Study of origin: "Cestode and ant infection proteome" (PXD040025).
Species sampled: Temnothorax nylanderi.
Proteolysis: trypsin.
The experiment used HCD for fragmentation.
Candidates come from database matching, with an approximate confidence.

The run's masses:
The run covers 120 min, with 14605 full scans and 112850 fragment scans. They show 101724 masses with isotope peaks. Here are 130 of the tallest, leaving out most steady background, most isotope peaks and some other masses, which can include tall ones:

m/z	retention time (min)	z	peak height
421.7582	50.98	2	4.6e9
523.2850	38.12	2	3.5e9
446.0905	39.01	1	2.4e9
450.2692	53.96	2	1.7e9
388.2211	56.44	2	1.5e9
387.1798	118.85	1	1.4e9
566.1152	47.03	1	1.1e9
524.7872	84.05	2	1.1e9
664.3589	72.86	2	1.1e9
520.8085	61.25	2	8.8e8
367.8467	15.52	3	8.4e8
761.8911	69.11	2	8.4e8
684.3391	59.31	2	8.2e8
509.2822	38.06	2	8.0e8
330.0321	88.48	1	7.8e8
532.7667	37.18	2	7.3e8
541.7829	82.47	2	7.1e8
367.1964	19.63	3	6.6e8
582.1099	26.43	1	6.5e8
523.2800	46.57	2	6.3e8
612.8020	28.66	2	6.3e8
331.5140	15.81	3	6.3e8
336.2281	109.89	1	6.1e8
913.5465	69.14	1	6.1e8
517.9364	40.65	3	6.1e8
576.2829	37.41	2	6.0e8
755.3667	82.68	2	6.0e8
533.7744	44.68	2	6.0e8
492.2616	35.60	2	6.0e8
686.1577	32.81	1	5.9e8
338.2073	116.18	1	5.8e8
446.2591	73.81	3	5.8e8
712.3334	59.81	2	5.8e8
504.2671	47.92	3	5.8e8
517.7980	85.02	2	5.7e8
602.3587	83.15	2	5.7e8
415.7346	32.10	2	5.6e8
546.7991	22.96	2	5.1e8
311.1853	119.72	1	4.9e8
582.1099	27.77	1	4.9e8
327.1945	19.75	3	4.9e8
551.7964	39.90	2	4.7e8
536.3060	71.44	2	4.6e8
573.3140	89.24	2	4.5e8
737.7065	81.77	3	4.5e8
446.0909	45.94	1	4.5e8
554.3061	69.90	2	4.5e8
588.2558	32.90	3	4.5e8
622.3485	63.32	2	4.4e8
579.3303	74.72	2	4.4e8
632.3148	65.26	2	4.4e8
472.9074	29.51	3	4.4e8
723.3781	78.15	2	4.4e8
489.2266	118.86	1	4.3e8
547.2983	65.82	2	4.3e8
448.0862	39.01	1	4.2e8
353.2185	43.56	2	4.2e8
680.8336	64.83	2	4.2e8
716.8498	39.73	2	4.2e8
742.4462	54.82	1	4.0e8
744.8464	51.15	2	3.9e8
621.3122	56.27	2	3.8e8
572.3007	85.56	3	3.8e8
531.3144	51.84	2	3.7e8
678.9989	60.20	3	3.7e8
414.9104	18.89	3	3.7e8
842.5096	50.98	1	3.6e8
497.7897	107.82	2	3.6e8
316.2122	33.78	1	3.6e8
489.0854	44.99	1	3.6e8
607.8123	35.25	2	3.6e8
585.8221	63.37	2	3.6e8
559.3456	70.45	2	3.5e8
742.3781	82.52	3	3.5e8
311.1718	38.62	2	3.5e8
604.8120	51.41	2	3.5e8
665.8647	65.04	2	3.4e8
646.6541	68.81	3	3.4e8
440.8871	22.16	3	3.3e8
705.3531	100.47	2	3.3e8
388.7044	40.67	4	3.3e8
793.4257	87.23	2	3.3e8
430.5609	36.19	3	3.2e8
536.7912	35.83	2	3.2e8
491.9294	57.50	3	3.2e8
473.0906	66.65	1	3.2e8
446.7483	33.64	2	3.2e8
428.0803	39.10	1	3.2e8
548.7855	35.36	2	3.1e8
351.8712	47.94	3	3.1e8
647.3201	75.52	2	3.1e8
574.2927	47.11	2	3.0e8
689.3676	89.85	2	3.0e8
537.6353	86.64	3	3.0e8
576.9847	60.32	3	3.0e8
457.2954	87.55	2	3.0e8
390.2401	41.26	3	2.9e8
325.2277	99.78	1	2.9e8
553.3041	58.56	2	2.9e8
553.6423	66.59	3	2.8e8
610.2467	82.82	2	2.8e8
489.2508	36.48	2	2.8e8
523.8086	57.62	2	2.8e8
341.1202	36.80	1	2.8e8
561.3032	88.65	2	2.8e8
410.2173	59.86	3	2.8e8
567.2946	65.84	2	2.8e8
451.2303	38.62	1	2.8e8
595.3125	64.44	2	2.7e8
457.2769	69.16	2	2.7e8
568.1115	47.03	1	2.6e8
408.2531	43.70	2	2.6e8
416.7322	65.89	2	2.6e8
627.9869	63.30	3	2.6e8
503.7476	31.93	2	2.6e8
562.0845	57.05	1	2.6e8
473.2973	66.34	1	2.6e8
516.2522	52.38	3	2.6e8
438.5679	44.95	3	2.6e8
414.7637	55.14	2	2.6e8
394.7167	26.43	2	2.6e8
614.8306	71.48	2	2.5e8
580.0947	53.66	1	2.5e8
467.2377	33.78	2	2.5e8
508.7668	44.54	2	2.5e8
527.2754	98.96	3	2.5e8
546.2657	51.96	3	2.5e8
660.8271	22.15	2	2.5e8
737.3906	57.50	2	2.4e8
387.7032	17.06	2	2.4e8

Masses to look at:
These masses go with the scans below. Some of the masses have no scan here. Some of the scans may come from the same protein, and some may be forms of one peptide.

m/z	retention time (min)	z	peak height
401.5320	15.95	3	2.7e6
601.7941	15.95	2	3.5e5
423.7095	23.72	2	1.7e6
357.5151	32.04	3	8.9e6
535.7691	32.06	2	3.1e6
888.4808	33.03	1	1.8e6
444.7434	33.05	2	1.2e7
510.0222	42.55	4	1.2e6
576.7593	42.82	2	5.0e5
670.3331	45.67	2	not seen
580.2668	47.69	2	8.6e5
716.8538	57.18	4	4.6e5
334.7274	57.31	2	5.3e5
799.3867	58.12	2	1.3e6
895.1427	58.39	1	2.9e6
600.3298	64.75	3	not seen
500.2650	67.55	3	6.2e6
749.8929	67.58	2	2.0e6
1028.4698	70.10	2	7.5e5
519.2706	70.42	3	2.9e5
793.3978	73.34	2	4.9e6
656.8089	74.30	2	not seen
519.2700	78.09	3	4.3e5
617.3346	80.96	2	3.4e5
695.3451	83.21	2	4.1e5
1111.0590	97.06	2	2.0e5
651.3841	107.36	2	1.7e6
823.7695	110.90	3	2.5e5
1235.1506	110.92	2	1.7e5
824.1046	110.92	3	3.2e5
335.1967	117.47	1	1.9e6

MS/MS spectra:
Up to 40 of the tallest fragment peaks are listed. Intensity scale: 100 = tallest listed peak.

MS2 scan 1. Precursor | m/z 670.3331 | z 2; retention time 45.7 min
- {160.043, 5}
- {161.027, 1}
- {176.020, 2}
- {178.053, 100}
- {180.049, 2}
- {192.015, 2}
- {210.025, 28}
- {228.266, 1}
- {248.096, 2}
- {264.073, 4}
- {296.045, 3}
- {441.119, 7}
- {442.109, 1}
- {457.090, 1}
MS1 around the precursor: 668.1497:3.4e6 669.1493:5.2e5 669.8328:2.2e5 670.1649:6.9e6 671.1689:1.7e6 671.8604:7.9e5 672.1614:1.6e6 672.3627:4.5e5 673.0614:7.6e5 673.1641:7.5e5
Marked peaks: no ion series assigned
Call: KDESLVEAYER with an M+1 precursor
Posterior probability: 30%
Next best: other (70%)

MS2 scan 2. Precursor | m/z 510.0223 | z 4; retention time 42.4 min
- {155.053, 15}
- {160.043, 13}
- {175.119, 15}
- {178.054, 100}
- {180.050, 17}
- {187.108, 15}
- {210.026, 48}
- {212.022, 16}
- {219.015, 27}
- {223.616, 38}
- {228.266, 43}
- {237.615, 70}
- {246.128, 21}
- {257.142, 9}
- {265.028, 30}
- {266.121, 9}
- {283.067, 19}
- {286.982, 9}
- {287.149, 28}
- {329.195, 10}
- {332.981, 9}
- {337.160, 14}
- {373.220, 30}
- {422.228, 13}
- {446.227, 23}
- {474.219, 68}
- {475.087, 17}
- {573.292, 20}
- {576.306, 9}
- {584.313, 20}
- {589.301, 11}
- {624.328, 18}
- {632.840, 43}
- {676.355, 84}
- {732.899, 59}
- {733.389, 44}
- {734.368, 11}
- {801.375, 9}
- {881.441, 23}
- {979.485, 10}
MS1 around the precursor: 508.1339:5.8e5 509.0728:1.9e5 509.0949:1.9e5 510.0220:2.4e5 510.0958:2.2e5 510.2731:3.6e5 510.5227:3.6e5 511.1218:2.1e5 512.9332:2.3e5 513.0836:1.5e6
Marked peaks: 175.12: y1, 373.22: y3, 589.30: y5, 801.38: y7, 584.31: y10^2, 632.84: y11^2, 422.23: y11^3, 676.36: y12^2, 732.90: y13^2, 337.16: b4, 474.22: b5, 237.62: b5^2, 573.29: b6, 287.15: b6^2, 624.33: y11-NH3^2, 446.23: a5
Call: HAAGHVISPPLRPDTDTPR
Posterior probability: 99%
Next best: none close

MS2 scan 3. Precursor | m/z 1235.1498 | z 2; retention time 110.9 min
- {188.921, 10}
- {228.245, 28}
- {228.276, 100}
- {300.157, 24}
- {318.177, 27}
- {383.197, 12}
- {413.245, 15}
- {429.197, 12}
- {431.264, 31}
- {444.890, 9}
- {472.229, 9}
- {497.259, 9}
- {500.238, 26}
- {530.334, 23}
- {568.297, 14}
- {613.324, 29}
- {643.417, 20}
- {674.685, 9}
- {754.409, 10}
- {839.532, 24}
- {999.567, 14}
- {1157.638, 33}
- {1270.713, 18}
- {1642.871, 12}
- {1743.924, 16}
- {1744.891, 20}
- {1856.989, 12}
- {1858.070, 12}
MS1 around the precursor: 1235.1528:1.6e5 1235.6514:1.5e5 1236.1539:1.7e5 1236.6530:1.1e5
Marked peaks: 318.18: y3, 431.26: y4, 530.33: y5, 643.42: y6, 839.53: y8, 999.57: y9, 1157.64: y11, 1270.71: y12, 1642.87: y15, 1743.92: y16, 1856.99: y17, 429.20: b4, 500.24: b5, 613.32: b6, 300.16: LDA internal, 413.25: LDAL internal
Call: AELDALLTDEQLSAC[Carbamidomethyl]PVLVLGNK
Posterior probability: 99%
Next best: none close

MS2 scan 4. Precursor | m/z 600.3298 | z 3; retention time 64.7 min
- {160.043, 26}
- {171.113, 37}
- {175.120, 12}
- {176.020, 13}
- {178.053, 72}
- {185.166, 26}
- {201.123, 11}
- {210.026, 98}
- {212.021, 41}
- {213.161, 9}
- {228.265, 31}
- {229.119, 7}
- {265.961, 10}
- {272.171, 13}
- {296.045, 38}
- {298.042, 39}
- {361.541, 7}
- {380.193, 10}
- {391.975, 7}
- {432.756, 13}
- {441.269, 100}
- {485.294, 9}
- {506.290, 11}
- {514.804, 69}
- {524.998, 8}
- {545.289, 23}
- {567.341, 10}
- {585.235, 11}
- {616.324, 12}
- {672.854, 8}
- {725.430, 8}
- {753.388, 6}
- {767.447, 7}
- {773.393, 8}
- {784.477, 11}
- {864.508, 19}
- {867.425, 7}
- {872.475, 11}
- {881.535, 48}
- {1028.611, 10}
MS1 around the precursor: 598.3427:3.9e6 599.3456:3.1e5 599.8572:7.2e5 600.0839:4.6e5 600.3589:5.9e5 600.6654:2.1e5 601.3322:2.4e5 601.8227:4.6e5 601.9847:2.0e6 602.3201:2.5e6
Marked peaks: 175.12: y1, 545.29: y4, 616.32: y5, 753.39: y6, 867.43: y7, 672.85: y11^2, 213.16: b2, 514.80: b9-H2O^2, 185.17: a2
Call: LVIEHIQVNHAPC[Carbamidomethyl]LR
Posterior probability: 99%
Next best: none close

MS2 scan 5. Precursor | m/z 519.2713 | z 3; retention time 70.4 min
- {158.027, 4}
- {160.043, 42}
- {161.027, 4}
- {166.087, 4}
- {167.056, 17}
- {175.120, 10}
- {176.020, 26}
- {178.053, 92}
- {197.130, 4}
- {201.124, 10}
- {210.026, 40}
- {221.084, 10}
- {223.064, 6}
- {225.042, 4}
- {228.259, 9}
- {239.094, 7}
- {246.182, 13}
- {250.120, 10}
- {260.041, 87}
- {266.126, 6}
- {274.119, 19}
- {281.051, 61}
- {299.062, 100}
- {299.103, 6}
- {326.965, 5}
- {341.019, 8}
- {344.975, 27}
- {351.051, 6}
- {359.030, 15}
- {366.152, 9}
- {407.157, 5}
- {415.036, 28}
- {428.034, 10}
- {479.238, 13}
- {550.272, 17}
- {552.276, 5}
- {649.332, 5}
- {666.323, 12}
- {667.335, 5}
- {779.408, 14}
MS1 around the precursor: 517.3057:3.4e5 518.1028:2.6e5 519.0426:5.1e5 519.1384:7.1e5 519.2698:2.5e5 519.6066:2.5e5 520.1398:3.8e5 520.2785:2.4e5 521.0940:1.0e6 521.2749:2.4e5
Marked peaks: 175.12: y1, 552.28: y4, 666.32: y5, 779.41: y6, 366.15: b3, 479.24: b4, 550.27: b5, 649.33: b6
Call: [Carbamidomethyl]-HGNIAVQLNEFTR
Posterior probability: 30%
Next best: H[Carbamidomethyl]GNIAVQLNEFTR (10%); other (60%)
Positional isomers that this scan does not fully resolve.

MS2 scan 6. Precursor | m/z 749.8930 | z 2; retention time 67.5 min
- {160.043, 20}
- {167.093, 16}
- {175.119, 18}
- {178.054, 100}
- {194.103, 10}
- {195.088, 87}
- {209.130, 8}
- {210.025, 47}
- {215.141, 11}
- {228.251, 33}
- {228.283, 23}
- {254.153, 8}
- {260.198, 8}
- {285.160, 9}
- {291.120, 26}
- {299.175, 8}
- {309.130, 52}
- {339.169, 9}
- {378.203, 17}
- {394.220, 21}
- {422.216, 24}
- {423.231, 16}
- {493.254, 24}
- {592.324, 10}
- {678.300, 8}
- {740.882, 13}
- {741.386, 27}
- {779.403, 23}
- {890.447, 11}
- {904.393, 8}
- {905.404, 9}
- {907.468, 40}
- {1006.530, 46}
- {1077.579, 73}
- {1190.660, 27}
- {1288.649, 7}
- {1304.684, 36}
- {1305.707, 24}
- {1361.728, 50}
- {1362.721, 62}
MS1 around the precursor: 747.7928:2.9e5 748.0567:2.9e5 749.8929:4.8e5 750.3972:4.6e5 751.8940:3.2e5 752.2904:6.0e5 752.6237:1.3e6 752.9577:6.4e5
Marked peaks: 175.12: y1, 423.23: y3, 779.40: y6, 907.47: y7, 1006.53: y8, 1077.58: y9, 1190.66: y10, 1304.68: y11, 1361.73: y12, 195.09: b2, 309.13: b3, 422.22: b4, 493.25: b5, 592.32: b6, 890.45: y7-NH3, 291.12: b3-H2O, 167.09: a2, 394.22: a4, 740.88: parent-H2O^2, 741.39: parent-NH3^2, 299.18: NIA internal, 1362.72: y12 M+1
Call: HGNIAVQLNEFTR
Posterior probability: 99%
Next best: none close

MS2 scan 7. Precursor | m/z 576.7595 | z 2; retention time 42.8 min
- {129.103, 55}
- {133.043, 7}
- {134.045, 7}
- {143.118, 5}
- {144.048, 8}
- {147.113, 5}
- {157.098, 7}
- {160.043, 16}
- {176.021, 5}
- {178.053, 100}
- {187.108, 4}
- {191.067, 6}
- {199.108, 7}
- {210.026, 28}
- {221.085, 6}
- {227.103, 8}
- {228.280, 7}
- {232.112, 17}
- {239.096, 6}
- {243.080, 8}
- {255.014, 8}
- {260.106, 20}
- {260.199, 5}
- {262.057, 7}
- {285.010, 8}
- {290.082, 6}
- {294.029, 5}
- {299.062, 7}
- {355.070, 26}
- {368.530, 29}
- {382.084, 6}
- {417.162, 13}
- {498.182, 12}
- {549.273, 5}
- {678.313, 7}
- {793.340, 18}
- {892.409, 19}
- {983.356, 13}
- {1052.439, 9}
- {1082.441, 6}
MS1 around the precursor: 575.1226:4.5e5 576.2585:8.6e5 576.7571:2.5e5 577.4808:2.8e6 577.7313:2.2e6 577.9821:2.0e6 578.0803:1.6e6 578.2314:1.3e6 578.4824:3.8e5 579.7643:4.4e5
Marked peaks: 147.11: y1, 260.20: y2, 549.27: y4, 678.31: y5, 793.34: y6, 892.41: y7, 1052.44: y8, 260.11: b2, 129.10: y1-H2O, 232.11: a2, 133.04: Imm-C(cam)
Call: VC[Carbamidomethyl]VDEC[Carbamidomethyl]ELK with an M+1 precursor
Posterior probability: 99%
Next best: none close

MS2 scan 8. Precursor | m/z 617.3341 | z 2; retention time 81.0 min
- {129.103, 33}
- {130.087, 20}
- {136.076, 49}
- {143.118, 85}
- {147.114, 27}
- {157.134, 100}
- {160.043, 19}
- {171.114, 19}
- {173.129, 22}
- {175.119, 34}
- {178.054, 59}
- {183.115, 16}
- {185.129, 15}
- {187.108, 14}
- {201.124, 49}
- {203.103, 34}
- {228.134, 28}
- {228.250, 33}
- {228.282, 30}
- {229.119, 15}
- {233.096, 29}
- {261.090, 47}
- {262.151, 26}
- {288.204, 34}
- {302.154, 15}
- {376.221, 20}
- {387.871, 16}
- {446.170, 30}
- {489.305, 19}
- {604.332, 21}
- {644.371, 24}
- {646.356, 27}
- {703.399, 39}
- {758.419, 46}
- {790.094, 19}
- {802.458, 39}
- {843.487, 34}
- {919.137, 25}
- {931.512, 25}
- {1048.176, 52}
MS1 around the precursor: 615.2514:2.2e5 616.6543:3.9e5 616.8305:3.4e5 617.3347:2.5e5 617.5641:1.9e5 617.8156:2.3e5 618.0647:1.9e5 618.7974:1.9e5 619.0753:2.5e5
Marked peaks: 147.11: y1, 376.22: y3, 489.31: y4, 604.33: y5, 703.40: y6, 931.51: y8, 171.11: b2, 302.15: b3, 129.10: y1-H2O, 130.09: y1-NH3, 143.12: a2
Call: GIMEVVDIQTK with an M+1 precursor
Posterior probability: 99%
Next best: none close

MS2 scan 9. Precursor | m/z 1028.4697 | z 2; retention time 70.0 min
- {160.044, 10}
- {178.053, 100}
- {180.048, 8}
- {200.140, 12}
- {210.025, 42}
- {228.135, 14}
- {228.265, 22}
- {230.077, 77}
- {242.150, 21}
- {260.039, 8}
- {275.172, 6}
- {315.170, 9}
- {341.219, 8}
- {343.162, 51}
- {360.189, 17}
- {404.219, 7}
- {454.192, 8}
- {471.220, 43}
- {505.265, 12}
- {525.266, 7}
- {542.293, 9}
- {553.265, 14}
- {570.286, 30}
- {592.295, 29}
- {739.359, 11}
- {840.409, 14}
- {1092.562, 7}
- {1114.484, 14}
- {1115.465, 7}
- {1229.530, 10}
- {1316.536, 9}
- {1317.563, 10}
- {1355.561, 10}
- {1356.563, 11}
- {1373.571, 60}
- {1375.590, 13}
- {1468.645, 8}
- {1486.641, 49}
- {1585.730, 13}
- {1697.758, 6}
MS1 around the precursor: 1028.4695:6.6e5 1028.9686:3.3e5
Marked peaks: 275.17: y2, 404.22: y3, 505.27: y4, 592.30: y5, 739.36: y6, 840.41: y7, 1114.48: y9, 1229.53: y10, 1316.54: y11, 1373.57: y12, 1486.64: y13, 1585.73: y14, 230.08: b2, 343.16: b3, 471.22: b4, 570.29: b5, 1317.56: b12, 1355.56: y12-H2O, 1356.56: y12-NH3, 1468.65: y13-H2O, 454.19: b4-NH3, 553.27: b5-NH3, 315.17: a3, 542.29: a5, 200.14: NL-CO internal, 228.14: NL internal, 242.15: LQ internal, 341.22: LQV internal
Call: DNLQVIGSDNC[Carbamidomethyl]TFSTEQK
Posterior probability: 99%
Next best: none close

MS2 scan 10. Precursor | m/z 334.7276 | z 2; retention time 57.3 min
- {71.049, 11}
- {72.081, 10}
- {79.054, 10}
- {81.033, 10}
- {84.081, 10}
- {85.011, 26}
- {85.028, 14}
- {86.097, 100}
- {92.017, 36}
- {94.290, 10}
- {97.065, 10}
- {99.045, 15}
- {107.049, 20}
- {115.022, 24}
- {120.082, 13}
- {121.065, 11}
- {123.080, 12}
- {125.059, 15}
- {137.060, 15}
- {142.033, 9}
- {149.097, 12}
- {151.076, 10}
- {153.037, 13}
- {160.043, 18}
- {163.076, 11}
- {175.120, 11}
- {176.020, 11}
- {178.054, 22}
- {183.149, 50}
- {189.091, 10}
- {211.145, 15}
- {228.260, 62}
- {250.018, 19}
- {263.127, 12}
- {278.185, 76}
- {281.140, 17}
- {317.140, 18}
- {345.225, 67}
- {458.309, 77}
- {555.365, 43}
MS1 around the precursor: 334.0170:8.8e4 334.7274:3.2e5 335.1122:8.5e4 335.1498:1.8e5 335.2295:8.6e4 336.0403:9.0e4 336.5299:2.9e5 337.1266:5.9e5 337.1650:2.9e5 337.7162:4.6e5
Marked peaks: no ion series assigned
Call: no reliable match

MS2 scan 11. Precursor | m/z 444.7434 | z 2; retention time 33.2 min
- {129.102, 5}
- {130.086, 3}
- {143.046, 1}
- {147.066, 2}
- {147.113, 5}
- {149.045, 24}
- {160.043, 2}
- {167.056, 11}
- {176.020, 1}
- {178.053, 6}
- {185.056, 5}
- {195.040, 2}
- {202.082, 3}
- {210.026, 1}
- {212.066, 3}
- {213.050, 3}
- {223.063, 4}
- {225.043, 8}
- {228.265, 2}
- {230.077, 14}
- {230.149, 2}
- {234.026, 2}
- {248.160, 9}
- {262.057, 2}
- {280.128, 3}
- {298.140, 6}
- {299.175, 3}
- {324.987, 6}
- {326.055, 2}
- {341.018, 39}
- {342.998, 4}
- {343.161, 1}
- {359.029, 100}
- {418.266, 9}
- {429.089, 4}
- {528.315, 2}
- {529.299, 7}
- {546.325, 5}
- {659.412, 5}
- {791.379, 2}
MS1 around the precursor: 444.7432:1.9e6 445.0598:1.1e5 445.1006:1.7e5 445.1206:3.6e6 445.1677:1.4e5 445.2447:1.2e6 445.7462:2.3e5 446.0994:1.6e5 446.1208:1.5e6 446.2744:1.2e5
Marked peaks: 147.11: y1, 248.16: y2, 418.27: y4, 546.33: y5, 659.41: y6, 230.08: b2, 343.16: b3, 129.10: y1-H2O, 130.09: y1-NH3, 230.15: y2-H2O, 528.32: y5-H2O, 529.30: y5-NH3, 212.07: b2-H2O, 213.05: b2-NH3, 202.08: a2
Call: DNIQGITK
Posterior probability: 90%
Next best: none close

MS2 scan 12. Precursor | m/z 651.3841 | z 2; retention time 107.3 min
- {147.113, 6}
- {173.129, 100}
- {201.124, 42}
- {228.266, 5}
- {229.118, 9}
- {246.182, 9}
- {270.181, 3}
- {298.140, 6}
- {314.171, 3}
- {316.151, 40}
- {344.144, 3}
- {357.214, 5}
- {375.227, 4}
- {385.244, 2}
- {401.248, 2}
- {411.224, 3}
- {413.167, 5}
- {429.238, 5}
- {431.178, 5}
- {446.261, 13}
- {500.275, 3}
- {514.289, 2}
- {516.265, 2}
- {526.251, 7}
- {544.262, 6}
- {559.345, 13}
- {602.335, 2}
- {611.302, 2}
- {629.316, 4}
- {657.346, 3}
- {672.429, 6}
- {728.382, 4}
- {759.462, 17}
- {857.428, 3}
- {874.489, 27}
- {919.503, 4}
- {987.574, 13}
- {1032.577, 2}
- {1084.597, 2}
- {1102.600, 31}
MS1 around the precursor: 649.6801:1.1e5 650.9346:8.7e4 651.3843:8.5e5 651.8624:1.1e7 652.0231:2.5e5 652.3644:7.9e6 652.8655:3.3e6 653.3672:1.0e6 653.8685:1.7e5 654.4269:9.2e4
Marked peaks: 147.11: y1, 919.50: y8, 1032.58: y9, 270.18: b3
Call: LGVLGFLNLNNK
Posterior probability: 90%
Next best: none close
Probable co-eluting peptide: SLDLDSIIAEVK (2+, m/z 651.86): 201.12: b2, 246.18: y2, 316.15: b3, 375.23: y3, 429.24: b4, 446.26: y4, 544.26: b5, 559.35: y5, 672.43: y6, 759.46: y7, 874.49: y8, 987.57: y9, 1102.60: y10

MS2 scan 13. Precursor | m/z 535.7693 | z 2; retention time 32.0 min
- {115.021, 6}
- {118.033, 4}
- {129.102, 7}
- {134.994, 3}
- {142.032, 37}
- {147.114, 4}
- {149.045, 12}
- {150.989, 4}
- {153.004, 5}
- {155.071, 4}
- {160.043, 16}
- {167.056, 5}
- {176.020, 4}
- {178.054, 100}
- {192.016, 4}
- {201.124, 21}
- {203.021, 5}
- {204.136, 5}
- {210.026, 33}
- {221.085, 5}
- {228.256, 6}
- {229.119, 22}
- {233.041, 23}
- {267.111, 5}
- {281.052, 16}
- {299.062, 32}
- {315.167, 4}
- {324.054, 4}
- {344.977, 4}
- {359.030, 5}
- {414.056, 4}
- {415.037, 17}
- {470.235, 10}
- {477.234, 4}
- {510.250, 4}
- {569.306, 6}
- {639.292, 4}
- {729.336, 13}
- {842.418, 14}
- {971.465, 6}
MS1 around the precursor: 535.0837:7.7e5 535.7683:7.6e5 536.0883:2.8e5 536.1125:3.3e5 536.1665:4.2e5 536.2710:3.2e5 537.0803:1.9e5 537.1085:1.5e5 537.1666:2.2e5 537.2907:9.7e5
Marked peaks: 147.11: y1, 204.14: y2, 470.24: y4, 569.31: y5, 729.34: y6, 842.42: y7, 971.47: y8, 229.12: b2, 129.10: y1-H2O, 315.17: y3-H2O, 477.23: y8-H2O^2, 201.12: a2, 510.25: IC[Carbamidomethyl]VH internal
Call: VEIC[Carbamidomethyl]VHEGK
Posterior probability: 99%
Next best: none close

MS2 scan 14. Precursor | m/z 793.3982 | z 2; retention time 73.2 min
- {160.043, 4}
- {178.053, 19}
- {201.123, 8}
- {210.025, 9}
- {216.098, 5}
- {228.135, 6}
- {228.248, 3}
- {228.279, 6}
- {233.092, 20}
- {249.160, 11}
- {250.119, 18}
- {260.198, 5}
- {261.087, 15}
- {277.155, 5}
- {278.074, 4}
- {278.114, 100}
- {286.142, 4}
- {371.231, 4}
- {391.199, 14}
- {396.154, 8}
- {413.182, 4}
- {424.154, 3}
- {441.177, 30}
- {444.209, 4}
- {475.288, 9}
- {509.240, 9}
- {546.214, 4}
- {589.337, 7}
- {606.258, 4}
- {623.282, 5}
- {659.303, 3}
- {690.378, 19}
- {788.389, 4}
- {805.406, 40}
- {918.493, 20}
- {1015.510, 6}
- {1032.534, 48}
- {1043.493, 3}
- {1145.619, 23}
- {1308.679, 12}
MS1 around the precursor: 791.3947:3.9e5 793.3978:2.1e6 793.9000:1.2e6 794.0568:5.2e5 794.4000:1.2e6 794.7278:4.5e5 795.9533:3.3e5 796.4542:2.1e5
Marked peaks: 260.20: y2, 475.29: y4, 589.34: y5, 690.38: y6, 805.41: y7, 918.49: y8, 1032.53: y9, 1145.62: y10, 1308.68: y11, 278.11: b2, 441.18: b3, 371.23: y3-NH3, 1015.51: y9-NH3, 261.09: b2-NH3, 424.15: b3-NH3, 250.12: a2, 413.18: a3, 216.10: TN internal, 228.14: LN internal, 249.16: YL-CO internal, 277.16: YL internal, 391.20: NYL internal, 444.21: NIDT internal
Call: YNYLNIDTNSQIK
Posterior probability: 99%
Next best: none close

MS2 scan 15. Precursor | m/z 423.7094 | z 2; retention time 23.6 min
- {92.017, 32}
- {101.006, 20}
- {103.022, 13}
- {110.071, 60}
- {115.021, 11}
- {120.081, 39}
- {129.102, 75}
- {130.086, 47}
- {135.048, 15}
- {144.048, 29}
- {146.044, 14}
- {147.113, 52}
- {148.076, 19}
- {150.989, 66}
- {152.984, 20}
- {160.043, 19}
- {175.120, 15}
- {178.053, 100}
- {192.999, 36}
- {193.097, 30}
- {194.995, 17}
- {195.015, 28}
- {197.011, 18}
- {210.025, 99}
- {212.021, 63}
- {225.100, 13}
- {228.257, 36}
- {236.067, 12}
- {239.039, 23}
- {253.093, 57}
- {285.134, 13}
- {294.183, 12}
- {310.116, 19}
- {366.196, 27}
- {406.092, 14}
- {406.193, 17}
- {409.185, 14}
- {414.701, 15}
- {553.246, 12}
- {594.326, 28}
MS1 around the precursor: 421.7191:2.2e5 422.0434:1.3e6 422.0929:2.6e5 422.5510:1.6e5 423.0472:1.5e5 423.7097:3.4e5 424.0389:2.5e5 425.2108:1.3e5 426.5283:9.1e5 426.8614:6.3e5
Marked peaks: 147.11: y1, 294.18: y2, 594.33: y6, 366.20: y7^2, 253.09: b2, 310.12: b3, 409.19: b4, 553.25: b6, 129.10: y1-H2O, 130.09: y1-NH3, 225.10: a2, 414.70: parent-H2O^2, 110.07: Imm-H, 120.08: Imm-F
Call: DHGVGSFK
Posterior probability: 99%
Next best: none close

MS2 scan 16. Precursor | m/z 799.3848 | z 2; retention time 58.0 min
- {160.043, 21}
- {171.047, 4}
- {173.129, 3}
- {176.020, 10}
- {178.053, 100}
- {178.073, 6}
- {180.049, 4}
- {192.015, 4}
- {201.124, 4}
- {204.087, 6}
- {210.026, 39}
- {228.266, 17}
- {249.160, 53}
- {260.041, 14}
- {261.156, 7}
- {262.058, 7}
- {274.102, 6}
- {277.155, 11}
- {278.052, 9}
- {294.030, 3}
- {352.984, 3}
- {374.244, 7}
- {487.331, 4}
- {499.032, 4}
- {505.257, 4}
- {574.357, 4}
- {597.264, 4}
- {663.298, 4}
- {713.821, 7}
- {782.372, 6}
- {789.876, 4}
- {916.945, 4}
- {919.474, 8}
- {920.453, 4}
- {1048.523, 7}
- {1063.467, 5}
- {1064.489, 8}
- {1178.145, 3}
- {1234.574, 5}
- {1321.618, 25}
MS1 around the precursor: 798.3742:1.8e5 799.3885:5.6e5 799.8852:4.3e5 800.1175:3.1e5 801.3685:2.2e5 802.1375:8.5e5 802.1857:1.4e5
Marked peaks: 261.16: y2, 374.24: y3, 487.33: y4, 574.36: y5, 919.47: y8, 1048.52: y9, 1234.57: y11, 1321.62: y12, 277.16: b2, 249.16: a2, 274.10: SGE internal
Call: YISGEESEESILNK
Posterior probability: 99%
Next best: none close

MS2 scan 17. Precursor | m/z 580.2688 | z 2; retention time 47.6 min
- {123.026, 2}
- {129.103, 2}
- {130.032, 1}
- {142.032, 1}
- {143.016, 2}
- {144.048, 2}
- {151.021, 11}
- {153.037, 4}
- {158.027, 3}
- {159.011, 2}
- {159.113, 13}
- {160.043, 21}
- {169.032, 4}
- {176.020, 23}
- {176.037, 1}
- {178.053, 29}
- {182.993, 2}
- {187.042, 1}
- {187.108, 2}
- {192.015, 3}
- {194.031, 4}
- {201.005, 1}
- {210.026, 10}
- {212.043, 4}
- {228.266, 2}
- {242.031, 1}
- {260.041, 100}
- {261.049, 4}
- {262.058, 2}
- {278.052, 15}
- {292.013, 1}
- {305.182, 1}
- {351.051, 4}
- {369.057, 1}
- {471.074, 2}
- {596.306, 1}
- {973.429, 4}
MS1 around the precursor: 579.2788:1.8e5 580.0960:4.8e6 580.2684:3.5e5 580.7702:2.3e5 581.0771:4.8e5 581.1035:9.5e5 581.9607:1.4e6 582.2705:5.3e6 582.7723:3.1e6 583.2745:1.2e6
Marked peaks: 305.18: y3, 596.31: y5, 973.43: y8, 187.11: b2, 129.10: y1-H2O, 159.11: a2
Call: SVDDFYQGTK
Posterior probability: 90%
Next best: none close

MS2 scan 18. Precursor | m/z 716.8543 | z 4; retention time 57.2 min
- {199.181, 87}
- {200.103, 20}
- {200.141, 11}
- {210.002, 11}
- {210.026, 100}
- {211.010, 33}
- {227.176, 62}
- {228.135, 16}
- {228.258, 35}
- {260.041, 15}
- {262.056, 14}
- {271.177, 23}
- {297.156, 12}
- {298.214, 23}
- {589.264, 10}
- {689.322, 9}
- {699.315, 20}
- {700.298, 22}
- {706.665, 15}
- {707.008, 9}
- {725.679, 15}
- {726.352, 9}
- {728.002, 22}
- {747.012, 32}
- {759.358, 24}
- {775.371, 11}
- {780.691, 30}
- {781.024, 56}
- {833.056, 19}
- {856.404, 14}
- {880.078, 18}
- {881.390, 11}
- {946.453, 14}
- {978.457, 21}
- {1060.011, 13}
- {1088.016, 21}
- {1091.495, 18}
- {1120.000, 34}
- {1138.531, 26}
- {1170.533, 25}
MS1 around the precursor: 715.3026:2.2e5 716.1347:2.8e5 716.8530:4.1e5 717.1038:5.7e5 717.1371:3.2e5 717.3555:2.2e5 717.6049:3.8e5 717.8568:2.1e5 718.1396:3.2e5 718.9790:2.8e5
Marked peaks: 978.46: y17^2, 1091.50: y19^2, 728.00: y19^3, 1120.00: y20^2, 747.01: y20^3, 1170.53: y21^2, 780.69: y21^3, 856.40: y24^3, 880.08: y25^3, 227.18: b2, 298.21: b3, 946.45: y17-CH4SO^2, 1088.02: y20-CH4SO^2, 1138.53: y21-CH4SO^2, 199.18: a2, 200.10: AAG internal, 228.14: AGV internal, 781.02: y21^3 M+1
Call: LLAAGVTGPEGHEM[Oxidation]SRPEEVEAEAVNR
Posterior probability: 90%
Next best: none close

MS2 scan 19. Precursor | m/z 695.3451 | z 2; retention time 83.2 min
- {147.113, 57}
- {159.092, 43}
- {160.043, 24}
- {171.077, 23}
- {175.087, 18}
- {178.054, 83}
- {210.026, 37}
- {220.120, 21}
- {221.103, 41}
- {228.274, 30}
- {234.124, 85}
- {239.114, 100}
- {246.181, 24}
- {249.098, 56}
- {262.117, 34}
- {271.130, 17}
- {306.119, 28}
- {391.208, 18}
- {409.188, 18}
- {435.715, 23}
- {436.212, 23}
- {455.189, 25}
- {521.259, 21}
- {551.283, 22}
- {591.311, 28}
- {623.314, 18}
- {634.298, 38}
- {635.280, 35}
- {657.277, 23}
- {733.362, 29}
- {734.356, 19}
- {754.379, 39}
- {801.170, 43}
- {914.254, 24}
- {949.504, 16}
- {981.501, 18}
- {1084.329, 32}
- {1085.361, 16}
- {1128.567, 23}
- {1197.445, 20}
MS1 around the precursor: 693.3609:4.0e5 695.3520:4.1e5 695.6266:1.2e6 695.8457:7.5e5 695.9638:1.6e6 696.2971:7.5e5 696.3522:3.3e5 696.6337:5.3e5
Marked peaks: 147.11: y1, 591.31: y6, 754.38: y7, 981.50: y9, 1128.57: y10, 262.12: b2, 409.19: b3, 234.12: a2
Call: NFFNLYGQTTGK
Posterior probability: 90%
Next best: none close

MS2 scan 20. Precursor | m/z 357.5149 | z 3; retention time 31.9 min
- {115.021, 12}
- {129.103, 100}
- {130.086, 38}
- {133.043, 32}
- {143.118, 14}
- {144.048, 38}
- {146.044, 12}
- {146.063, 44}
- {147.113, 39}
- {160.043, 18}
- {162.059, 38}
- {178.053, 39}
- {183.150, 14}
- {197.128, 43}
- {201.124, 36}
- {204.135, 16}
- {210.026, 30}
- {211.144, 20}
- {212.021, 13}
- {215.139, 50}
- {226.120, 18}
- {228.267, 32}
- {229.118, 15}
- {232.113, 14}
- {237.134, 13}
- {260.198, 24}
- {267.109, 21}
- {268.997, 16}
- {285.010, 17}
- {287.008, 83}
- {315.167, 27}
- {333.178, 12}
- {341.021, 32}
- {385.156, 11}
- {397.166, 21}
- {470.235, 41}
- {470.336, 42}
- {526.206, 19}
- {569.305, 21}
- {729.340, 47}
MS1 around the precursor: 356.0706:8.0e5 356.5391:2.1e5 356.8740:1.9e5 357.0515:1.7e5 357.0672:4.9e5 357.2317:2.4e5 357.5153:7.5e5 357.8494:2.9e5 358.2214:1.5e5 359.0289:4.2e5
The same neutral mass as scan 13, at another charge and at about the same time. The peaks in common include scan 13's b2, y1, y2, y4, y5 and y6.
Marked peaks: 147.11: y1, 204.14: y2, 333.18: y3, 470.24: y4, 569.31: y5, 729.34: y6, 229.12: b2, 129.10: y1-H2O, 130.09: y1-NH3, 315.17: y3-H2O, 201.12: a2, 397.17: C[Carbamidomethyl]VH internal, 526.21: C[Carbamidomethyl]VHE internal, 133.04: Imm-C(cam)
Call: VEIC[Carbamidomethyl]VHEGK
Posterior probability: 99%
Next best: none close

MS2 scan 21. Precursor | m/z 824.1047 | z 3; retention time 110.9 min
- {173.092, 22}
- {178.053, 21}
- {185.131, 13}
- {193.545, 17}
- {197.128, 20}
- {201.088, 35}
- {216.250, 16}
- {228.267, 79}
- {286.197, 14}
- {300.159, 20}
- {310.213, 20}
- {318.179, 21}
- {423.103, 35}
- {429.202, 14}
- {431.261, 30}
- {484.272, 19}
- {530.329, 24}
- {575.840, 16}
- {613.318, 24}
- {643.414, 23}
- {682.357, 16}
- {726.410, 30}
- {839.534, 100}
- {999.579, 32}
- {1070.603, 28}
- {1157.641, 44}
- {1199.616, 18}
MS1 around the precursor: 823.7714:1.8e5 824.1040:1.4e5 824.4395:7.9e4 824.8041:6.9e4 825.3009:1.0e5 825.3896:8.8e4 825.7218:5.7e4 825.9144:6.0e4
Marked peaks: 318.18: y3, 431.26: y4, 530.33: y5, 643.41: y6, 839.53: y8, 999.58: y9, 1070.60: y10, 1157.64: y11, 1199.62: y22^2, 201.09: b2, 429.20: b4, 613.32: b6, 726.41: b7, 173.09: a2, 197.13: PV internal, 310.21: PVL internal
Call: AELDALLTDEQLSAC[Carbamidomethyl]PVLVLGNK with an M+1 precursor
Posterior probability: 99%
Next best: none close

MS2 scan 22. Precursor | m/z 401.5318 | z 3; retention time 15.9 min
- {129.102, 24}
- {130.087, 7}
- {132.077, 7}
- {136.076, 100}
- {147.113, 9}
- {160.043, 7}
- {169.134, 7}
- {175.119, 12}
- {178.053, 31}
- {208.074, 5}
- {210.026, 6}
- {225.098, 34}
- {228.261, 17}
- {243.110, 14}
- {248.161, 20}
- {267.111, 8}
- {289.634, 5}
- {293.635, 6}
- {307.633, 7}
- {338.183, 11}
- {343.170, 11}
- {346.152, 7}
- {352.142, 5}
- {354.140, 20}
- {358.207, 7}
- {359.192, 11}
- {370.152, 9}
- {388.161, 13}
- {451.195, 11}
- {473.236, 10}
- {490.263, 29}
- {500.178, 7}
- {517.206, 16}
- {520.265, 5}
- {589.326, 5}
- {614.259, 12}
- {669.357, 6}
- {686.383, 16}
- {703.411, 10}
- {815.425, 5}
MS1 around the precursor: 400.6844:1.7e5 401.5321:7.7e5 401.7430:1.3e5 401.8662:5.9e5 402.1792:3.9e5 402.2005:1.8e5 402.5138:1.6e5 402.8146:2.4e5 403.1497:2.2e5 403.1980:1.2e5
Marked peaks: 147.11: y1, 248.16: y2, 490.26: y4, 589.33: y5, 686.38: y6, 815.43: y7, 520.27: y9^2, 388.16: b3, 517.21: b4, 614.26: b5, 307.63: b5^2, 129.10: y1-H2O, 130.09: y1-NH3, 358.21: y3-H2O, 359.19: y3-NH3, 473.24: y4-NH3, 669.36: y6-NH3, 370.15: b3-H2O, 225.10: SH internal, 243.11: NQ internal, 267.11: HE internal, 354.14: SHE internal, 451.20: SHEP internal, 136.08: Imm-Y
Call: YSHEPVNQTK
Posterior probability: 99%
Next best: none close

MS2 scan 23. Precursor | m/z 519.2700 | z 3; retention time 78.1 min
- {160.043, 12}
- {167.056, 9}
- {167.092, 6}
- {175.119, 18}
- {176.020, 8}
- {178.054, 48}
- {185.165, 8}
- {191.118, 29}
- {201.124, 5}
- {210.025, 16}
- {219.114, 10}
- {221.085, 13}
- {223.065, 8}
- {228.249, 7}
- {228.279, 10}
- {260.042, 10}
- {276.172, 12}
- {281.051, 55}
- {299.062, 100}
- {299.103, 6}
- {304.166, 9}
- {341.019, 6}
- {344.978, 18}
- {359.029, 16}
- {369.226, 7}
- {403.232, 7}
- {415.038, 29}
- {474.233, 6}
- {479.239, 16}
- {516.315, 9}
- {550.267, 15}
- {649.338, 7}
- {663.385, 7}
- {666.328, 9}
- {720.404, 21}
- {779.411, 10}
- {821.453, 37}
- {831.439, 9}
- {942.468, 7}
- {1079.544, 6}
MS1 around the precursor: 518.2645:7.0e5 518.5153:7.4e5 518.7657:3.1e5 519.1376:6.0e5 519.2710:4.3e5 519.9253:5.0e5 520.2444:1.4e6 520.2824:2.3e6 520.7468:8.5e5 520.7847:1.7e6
Marked peaks: 175.12: y1, 276.17: y2, 666.33: y5, 779.41: y6, 479.24: b4, 550.27: b5, 649.34: b6, 167.09: a1
Call: [Carbamidomethyl]-HGNIAVQLNEFTR
Posterior probability: 30%
Next best: H[Carbamidomethyl]GNIAVQLNEFTR (5%); other (65%)
Positional isomers that this scan does not fully resolve.

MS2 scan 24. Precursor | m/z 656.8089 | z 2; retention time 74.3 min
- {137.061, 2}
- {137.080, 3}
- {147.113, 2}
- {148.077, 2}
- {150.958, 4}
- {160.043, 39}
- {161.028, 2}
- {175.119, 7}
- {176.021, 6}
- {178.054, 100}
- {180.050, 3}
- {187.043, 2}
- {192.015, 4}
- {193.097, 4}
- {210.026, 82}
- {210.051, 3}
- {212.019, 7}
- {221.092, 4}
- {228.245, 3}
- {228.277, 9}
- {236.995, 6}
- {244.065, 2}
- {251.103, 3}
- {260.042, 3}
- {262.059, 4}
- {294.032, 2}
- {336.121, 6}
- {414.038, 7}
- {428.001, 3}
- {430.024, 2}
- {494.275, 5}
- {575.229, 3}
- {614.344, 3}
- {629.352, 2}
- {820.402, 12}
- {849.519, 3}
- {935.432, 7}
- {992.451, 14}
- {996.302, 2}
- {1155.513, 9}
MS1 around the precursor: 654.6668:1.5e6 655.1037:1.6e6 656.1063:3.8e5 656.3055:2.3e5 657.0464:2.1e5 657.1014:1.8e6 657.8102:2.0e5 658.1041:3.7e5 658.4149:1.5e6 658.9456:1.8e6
Marked peaks: 175.12: y1, 494.28: y4, 820.40: y6, 935.43: y7, 992.45: y8, 1155.51: y9
Call: GVYGDYYTAFR with an M+1 precursor
Posterior probability: 90%
Next best: none close

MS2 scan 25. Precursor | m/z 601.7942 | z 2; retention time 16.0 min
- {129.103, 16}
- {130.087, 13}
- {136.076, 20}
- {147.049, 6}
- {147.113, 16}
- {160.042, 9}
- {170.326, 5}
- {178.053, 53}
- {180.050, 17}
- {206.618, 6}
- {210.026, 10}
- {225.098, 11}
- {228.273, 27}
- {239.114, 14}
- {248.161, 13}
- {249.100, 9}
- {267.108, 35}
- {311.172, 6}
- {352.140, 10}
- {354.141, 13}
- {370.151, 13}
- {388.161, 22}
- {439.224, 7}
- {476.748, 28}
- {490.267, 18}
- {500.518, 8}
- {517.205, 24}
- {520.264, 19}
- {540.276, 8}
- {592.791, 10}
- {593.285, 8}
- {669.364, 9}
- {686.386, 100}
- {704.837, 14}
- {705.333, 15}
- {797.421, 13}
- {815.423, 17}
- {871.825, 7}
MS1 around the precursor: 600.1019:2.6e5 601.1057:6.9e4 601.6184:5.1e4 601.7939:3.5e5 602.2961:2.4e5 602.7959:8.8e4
The same neutral mass as scan 22, at another charge and at about the same time. The peaks in common include scan 22's b3, b4, y1, y2, y4, y6, y7 and y9^2.
Marked peaks: 147.11: y1, 248.16: y2, 490.27: y4, 686.39: y6, 815.42: y7, 476.75: y8^2, 520.26: y9^2, 388.16: b3, 517.21: b4, 129.10: y1-H2O, 130.09: y1-NH3, 669.36: y6-NH3, 797.42: y7-H2O, 370.15: b3-H2O, 592.79: parent-H2O^2, 593.29: parent-NH3^2, 225.10: SH internal, 239.11: HE-CO internal, 249.10: HE-H2O internal, 267.11: HE internal, 311.17: PVN internal, 354.14: SHE internal, 540.28: PVNQT internal, 136.08: Imm-Y
Call: YSHEPVNQTK
Posterior probability: 99%
Next best: none close

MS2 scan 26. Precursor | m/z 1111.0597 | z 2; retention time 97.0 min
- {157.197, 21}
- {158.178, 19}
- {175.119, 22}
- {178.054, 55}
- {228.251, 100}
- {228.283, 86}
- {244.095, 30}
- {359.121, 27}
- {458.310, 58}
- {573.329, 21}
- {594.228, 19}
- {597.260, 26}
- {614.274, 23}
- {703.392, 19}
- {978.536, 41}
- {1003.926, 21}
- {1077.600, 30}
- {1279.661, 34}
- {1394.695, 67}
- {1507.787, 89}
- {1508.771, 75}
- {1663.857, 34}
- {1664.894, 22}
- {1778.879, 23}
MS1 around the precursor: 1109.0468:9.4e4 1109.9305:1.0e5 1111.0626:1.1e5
Marked peaks: 175.12: y1, 458.31: y4, 573.33: y5, 978.54: y8, 1077.60: y9, 1279.66: y11, 1394.70: y12, 1507.79: y13, 1663.86: y15, 1778.88: y16, 614.27: b6, 597.26: b6-NH3, 244.10: NE internal, 359.12: NED internal
Call: VVNEDGVIDSDVYIEDGIIR with an M+1 precursor
Posterior probability: 99%
Next best: none close

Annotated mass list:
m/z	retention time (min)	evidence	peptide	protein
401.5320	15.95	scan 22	YSHEPVNQTK	Large ribosomal subunit protein uL22 (A0A6J1QH83)
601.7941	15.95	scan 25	YSHEPVNQTK	Large ribosomal subunit protein uL22 (A0A6J1QH83)
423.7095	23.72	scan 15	DHGVGSFK	dihydropyrimidinase (A0A6J1RA30)
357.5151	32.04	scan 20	VEIC[Carbamidomethyl]VHEGK	Carboxylic ester hydrolase (A0A6J1QXF6)
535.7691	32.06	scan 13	VEIC[Carbamidomethyl]VHEGK	Carboxylic ester hydrolase (A0A6J1QXF6)
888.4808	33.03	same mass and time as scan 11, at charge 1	DNIQGITK	-
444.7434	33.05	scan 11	DNIQGITK	-
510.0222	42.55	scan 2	HAAGHVISPPLRPDTDTPR	dihydropyrimidinase (A0A6J1RA30)
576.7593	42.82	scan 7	VC[Carbamidomethyl]VDEC[Carbamidomethyl]ELK with an M+1 precursor	dihydropyrimidinase (A0A6J1RA30)
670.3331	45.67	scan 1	KDESLVEAYER with an M+1 precursor (only a guess)	dihydropyrimidinase (A0A6J1RA30), if the peptide is right
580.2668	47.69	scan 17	SVDDFYQGTK	dihydropyrimidinase (A0A6J1RA30)
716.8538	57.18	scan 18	LLAAGVTGPEGHEM[Oxidation]SRPEEVEAEAVNR	dihydropyrimidinase (A0A6J1RA30)
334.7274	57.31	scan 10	unknown	-
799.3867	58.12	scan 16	YISGEESEESILNK	Calcyphosin-like protein isoform X1 (A0A6J1PR82)
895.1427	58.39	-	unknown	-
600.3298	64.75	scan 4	LVIEHIQVNHAPC[Carbamidomethyl]LR	Large ribosomal subunit protein uL22 (A0A6J1QH83)
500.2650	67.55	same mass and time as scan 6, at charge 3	HGNIAVQLNEFTR	Carboxylic ester hydrolase (A0A6J1QXF6)
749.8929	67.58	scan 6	HGNIAVQLNEFTR	Carboxylic ester hydrolase (A0A6J1QXF6)
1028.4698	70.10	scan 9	DNLQVIGSDNC[Carbamidomethyl]TFSTEQK	dihydropyrimidinase (A0A6J1RA30)
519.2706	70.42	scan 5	[Carbamidomethyl]-HGNIAVQLNEFTR (only a guess)	Carboxylic ester hydrolase (A0A6J1QXF6), if the peptide is right
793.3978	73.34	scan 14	YNYLNIDTNSQIK	Carboxylic ester hydrolase (A0A6J1QXF6)
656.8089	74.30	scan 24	GVYGDYYTAFR with an M+1 precursor	Carboxylic ester hydrolase (A0A6J1QXF6)
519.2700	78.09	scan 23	[Carbamidomethyl]-HGNIAVQLNEFTR (only a guess)	Carboxylic ester hydrolase (A0A6J1QXF6), if the peptide is right
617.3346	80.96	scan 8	GIMEVVDIQTK with an M+1 precursor	Carboxylic ester hydrolase (A0A6J1QXF6)
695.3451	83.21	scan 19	NFFNLYGQTTGK	Protein kinase C-binding protein 1 (A0A4V3S8B9)
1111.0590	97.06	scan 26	VVNEDGVIDSDVYIEDGIIR with an M+1 precursor	dihydropyrimidinase (A0A6J1RA30)
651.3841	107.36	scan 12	LGVLGFLNLNNK	Carboxylic ester hydrolase (A0A6J1QXF6)
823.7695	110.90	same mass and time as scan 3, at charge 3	AELDALLTDEQLSAC[Carbamidomethyl]PVLVLGNK	Protein kinase C-binding protein 1 (A0A4V3S8B9)
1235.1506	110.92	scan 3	AELDALLTDEQLSAC[Carbamidomethyl]PVLVLGNK	Protein kinase C-binding protein 1 (A0A4V3S8B9)
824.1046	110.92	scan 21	AELDALLTDEQLSAC[Carbamidomethyl]PVLVLGNK with an M+1 precursor	Protein kinase C-binding protein 1 (A0A4V3S8B9)
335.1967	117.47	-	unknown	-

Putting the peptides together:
- Scans 2, 7, 9, 15, 17, 18 and 26: 7 peptides of dihydropyrimidinase (LOC112467253, A0A6J1RA30, Temnothorax curvispinosus). These scans cover residues 13-32, 74-83, 147-154, 201-227, 286-304, 313-330 and 441-449 of its 592 residues. Scan 1 may belong here too.
- Scans 3, 19 and 21: 2 peptides of Protein kinase C-binding protein 1 (DBV15_10641, A0A4V3S8B9, Temnothorax longispinosus). These scans cover residues 1251-1273 and 1287-1298 of its 1360 residues.
- Scans 4, 22 and 25: 2 peptides of Large ribosomal subunit protein uL22 (LOC112459871, A0A6J1QH83, Temnothorax curvispinosus). These scans cover residues 4-13 and 112-126 of its 185 residues.
- Scans 6, 8, 12, 13, 14, 20 and 24: 6 peptides of Carboxylic ester hydrolase (LOC112463384, A0A6J1QXF6, Temnothorax curvispinosus). These scans cover residues 6-14, 22-32, 64-76, 140-151, 271-281 and 382-394 of its 414 residues. Scans 5 and 23 may belong here too.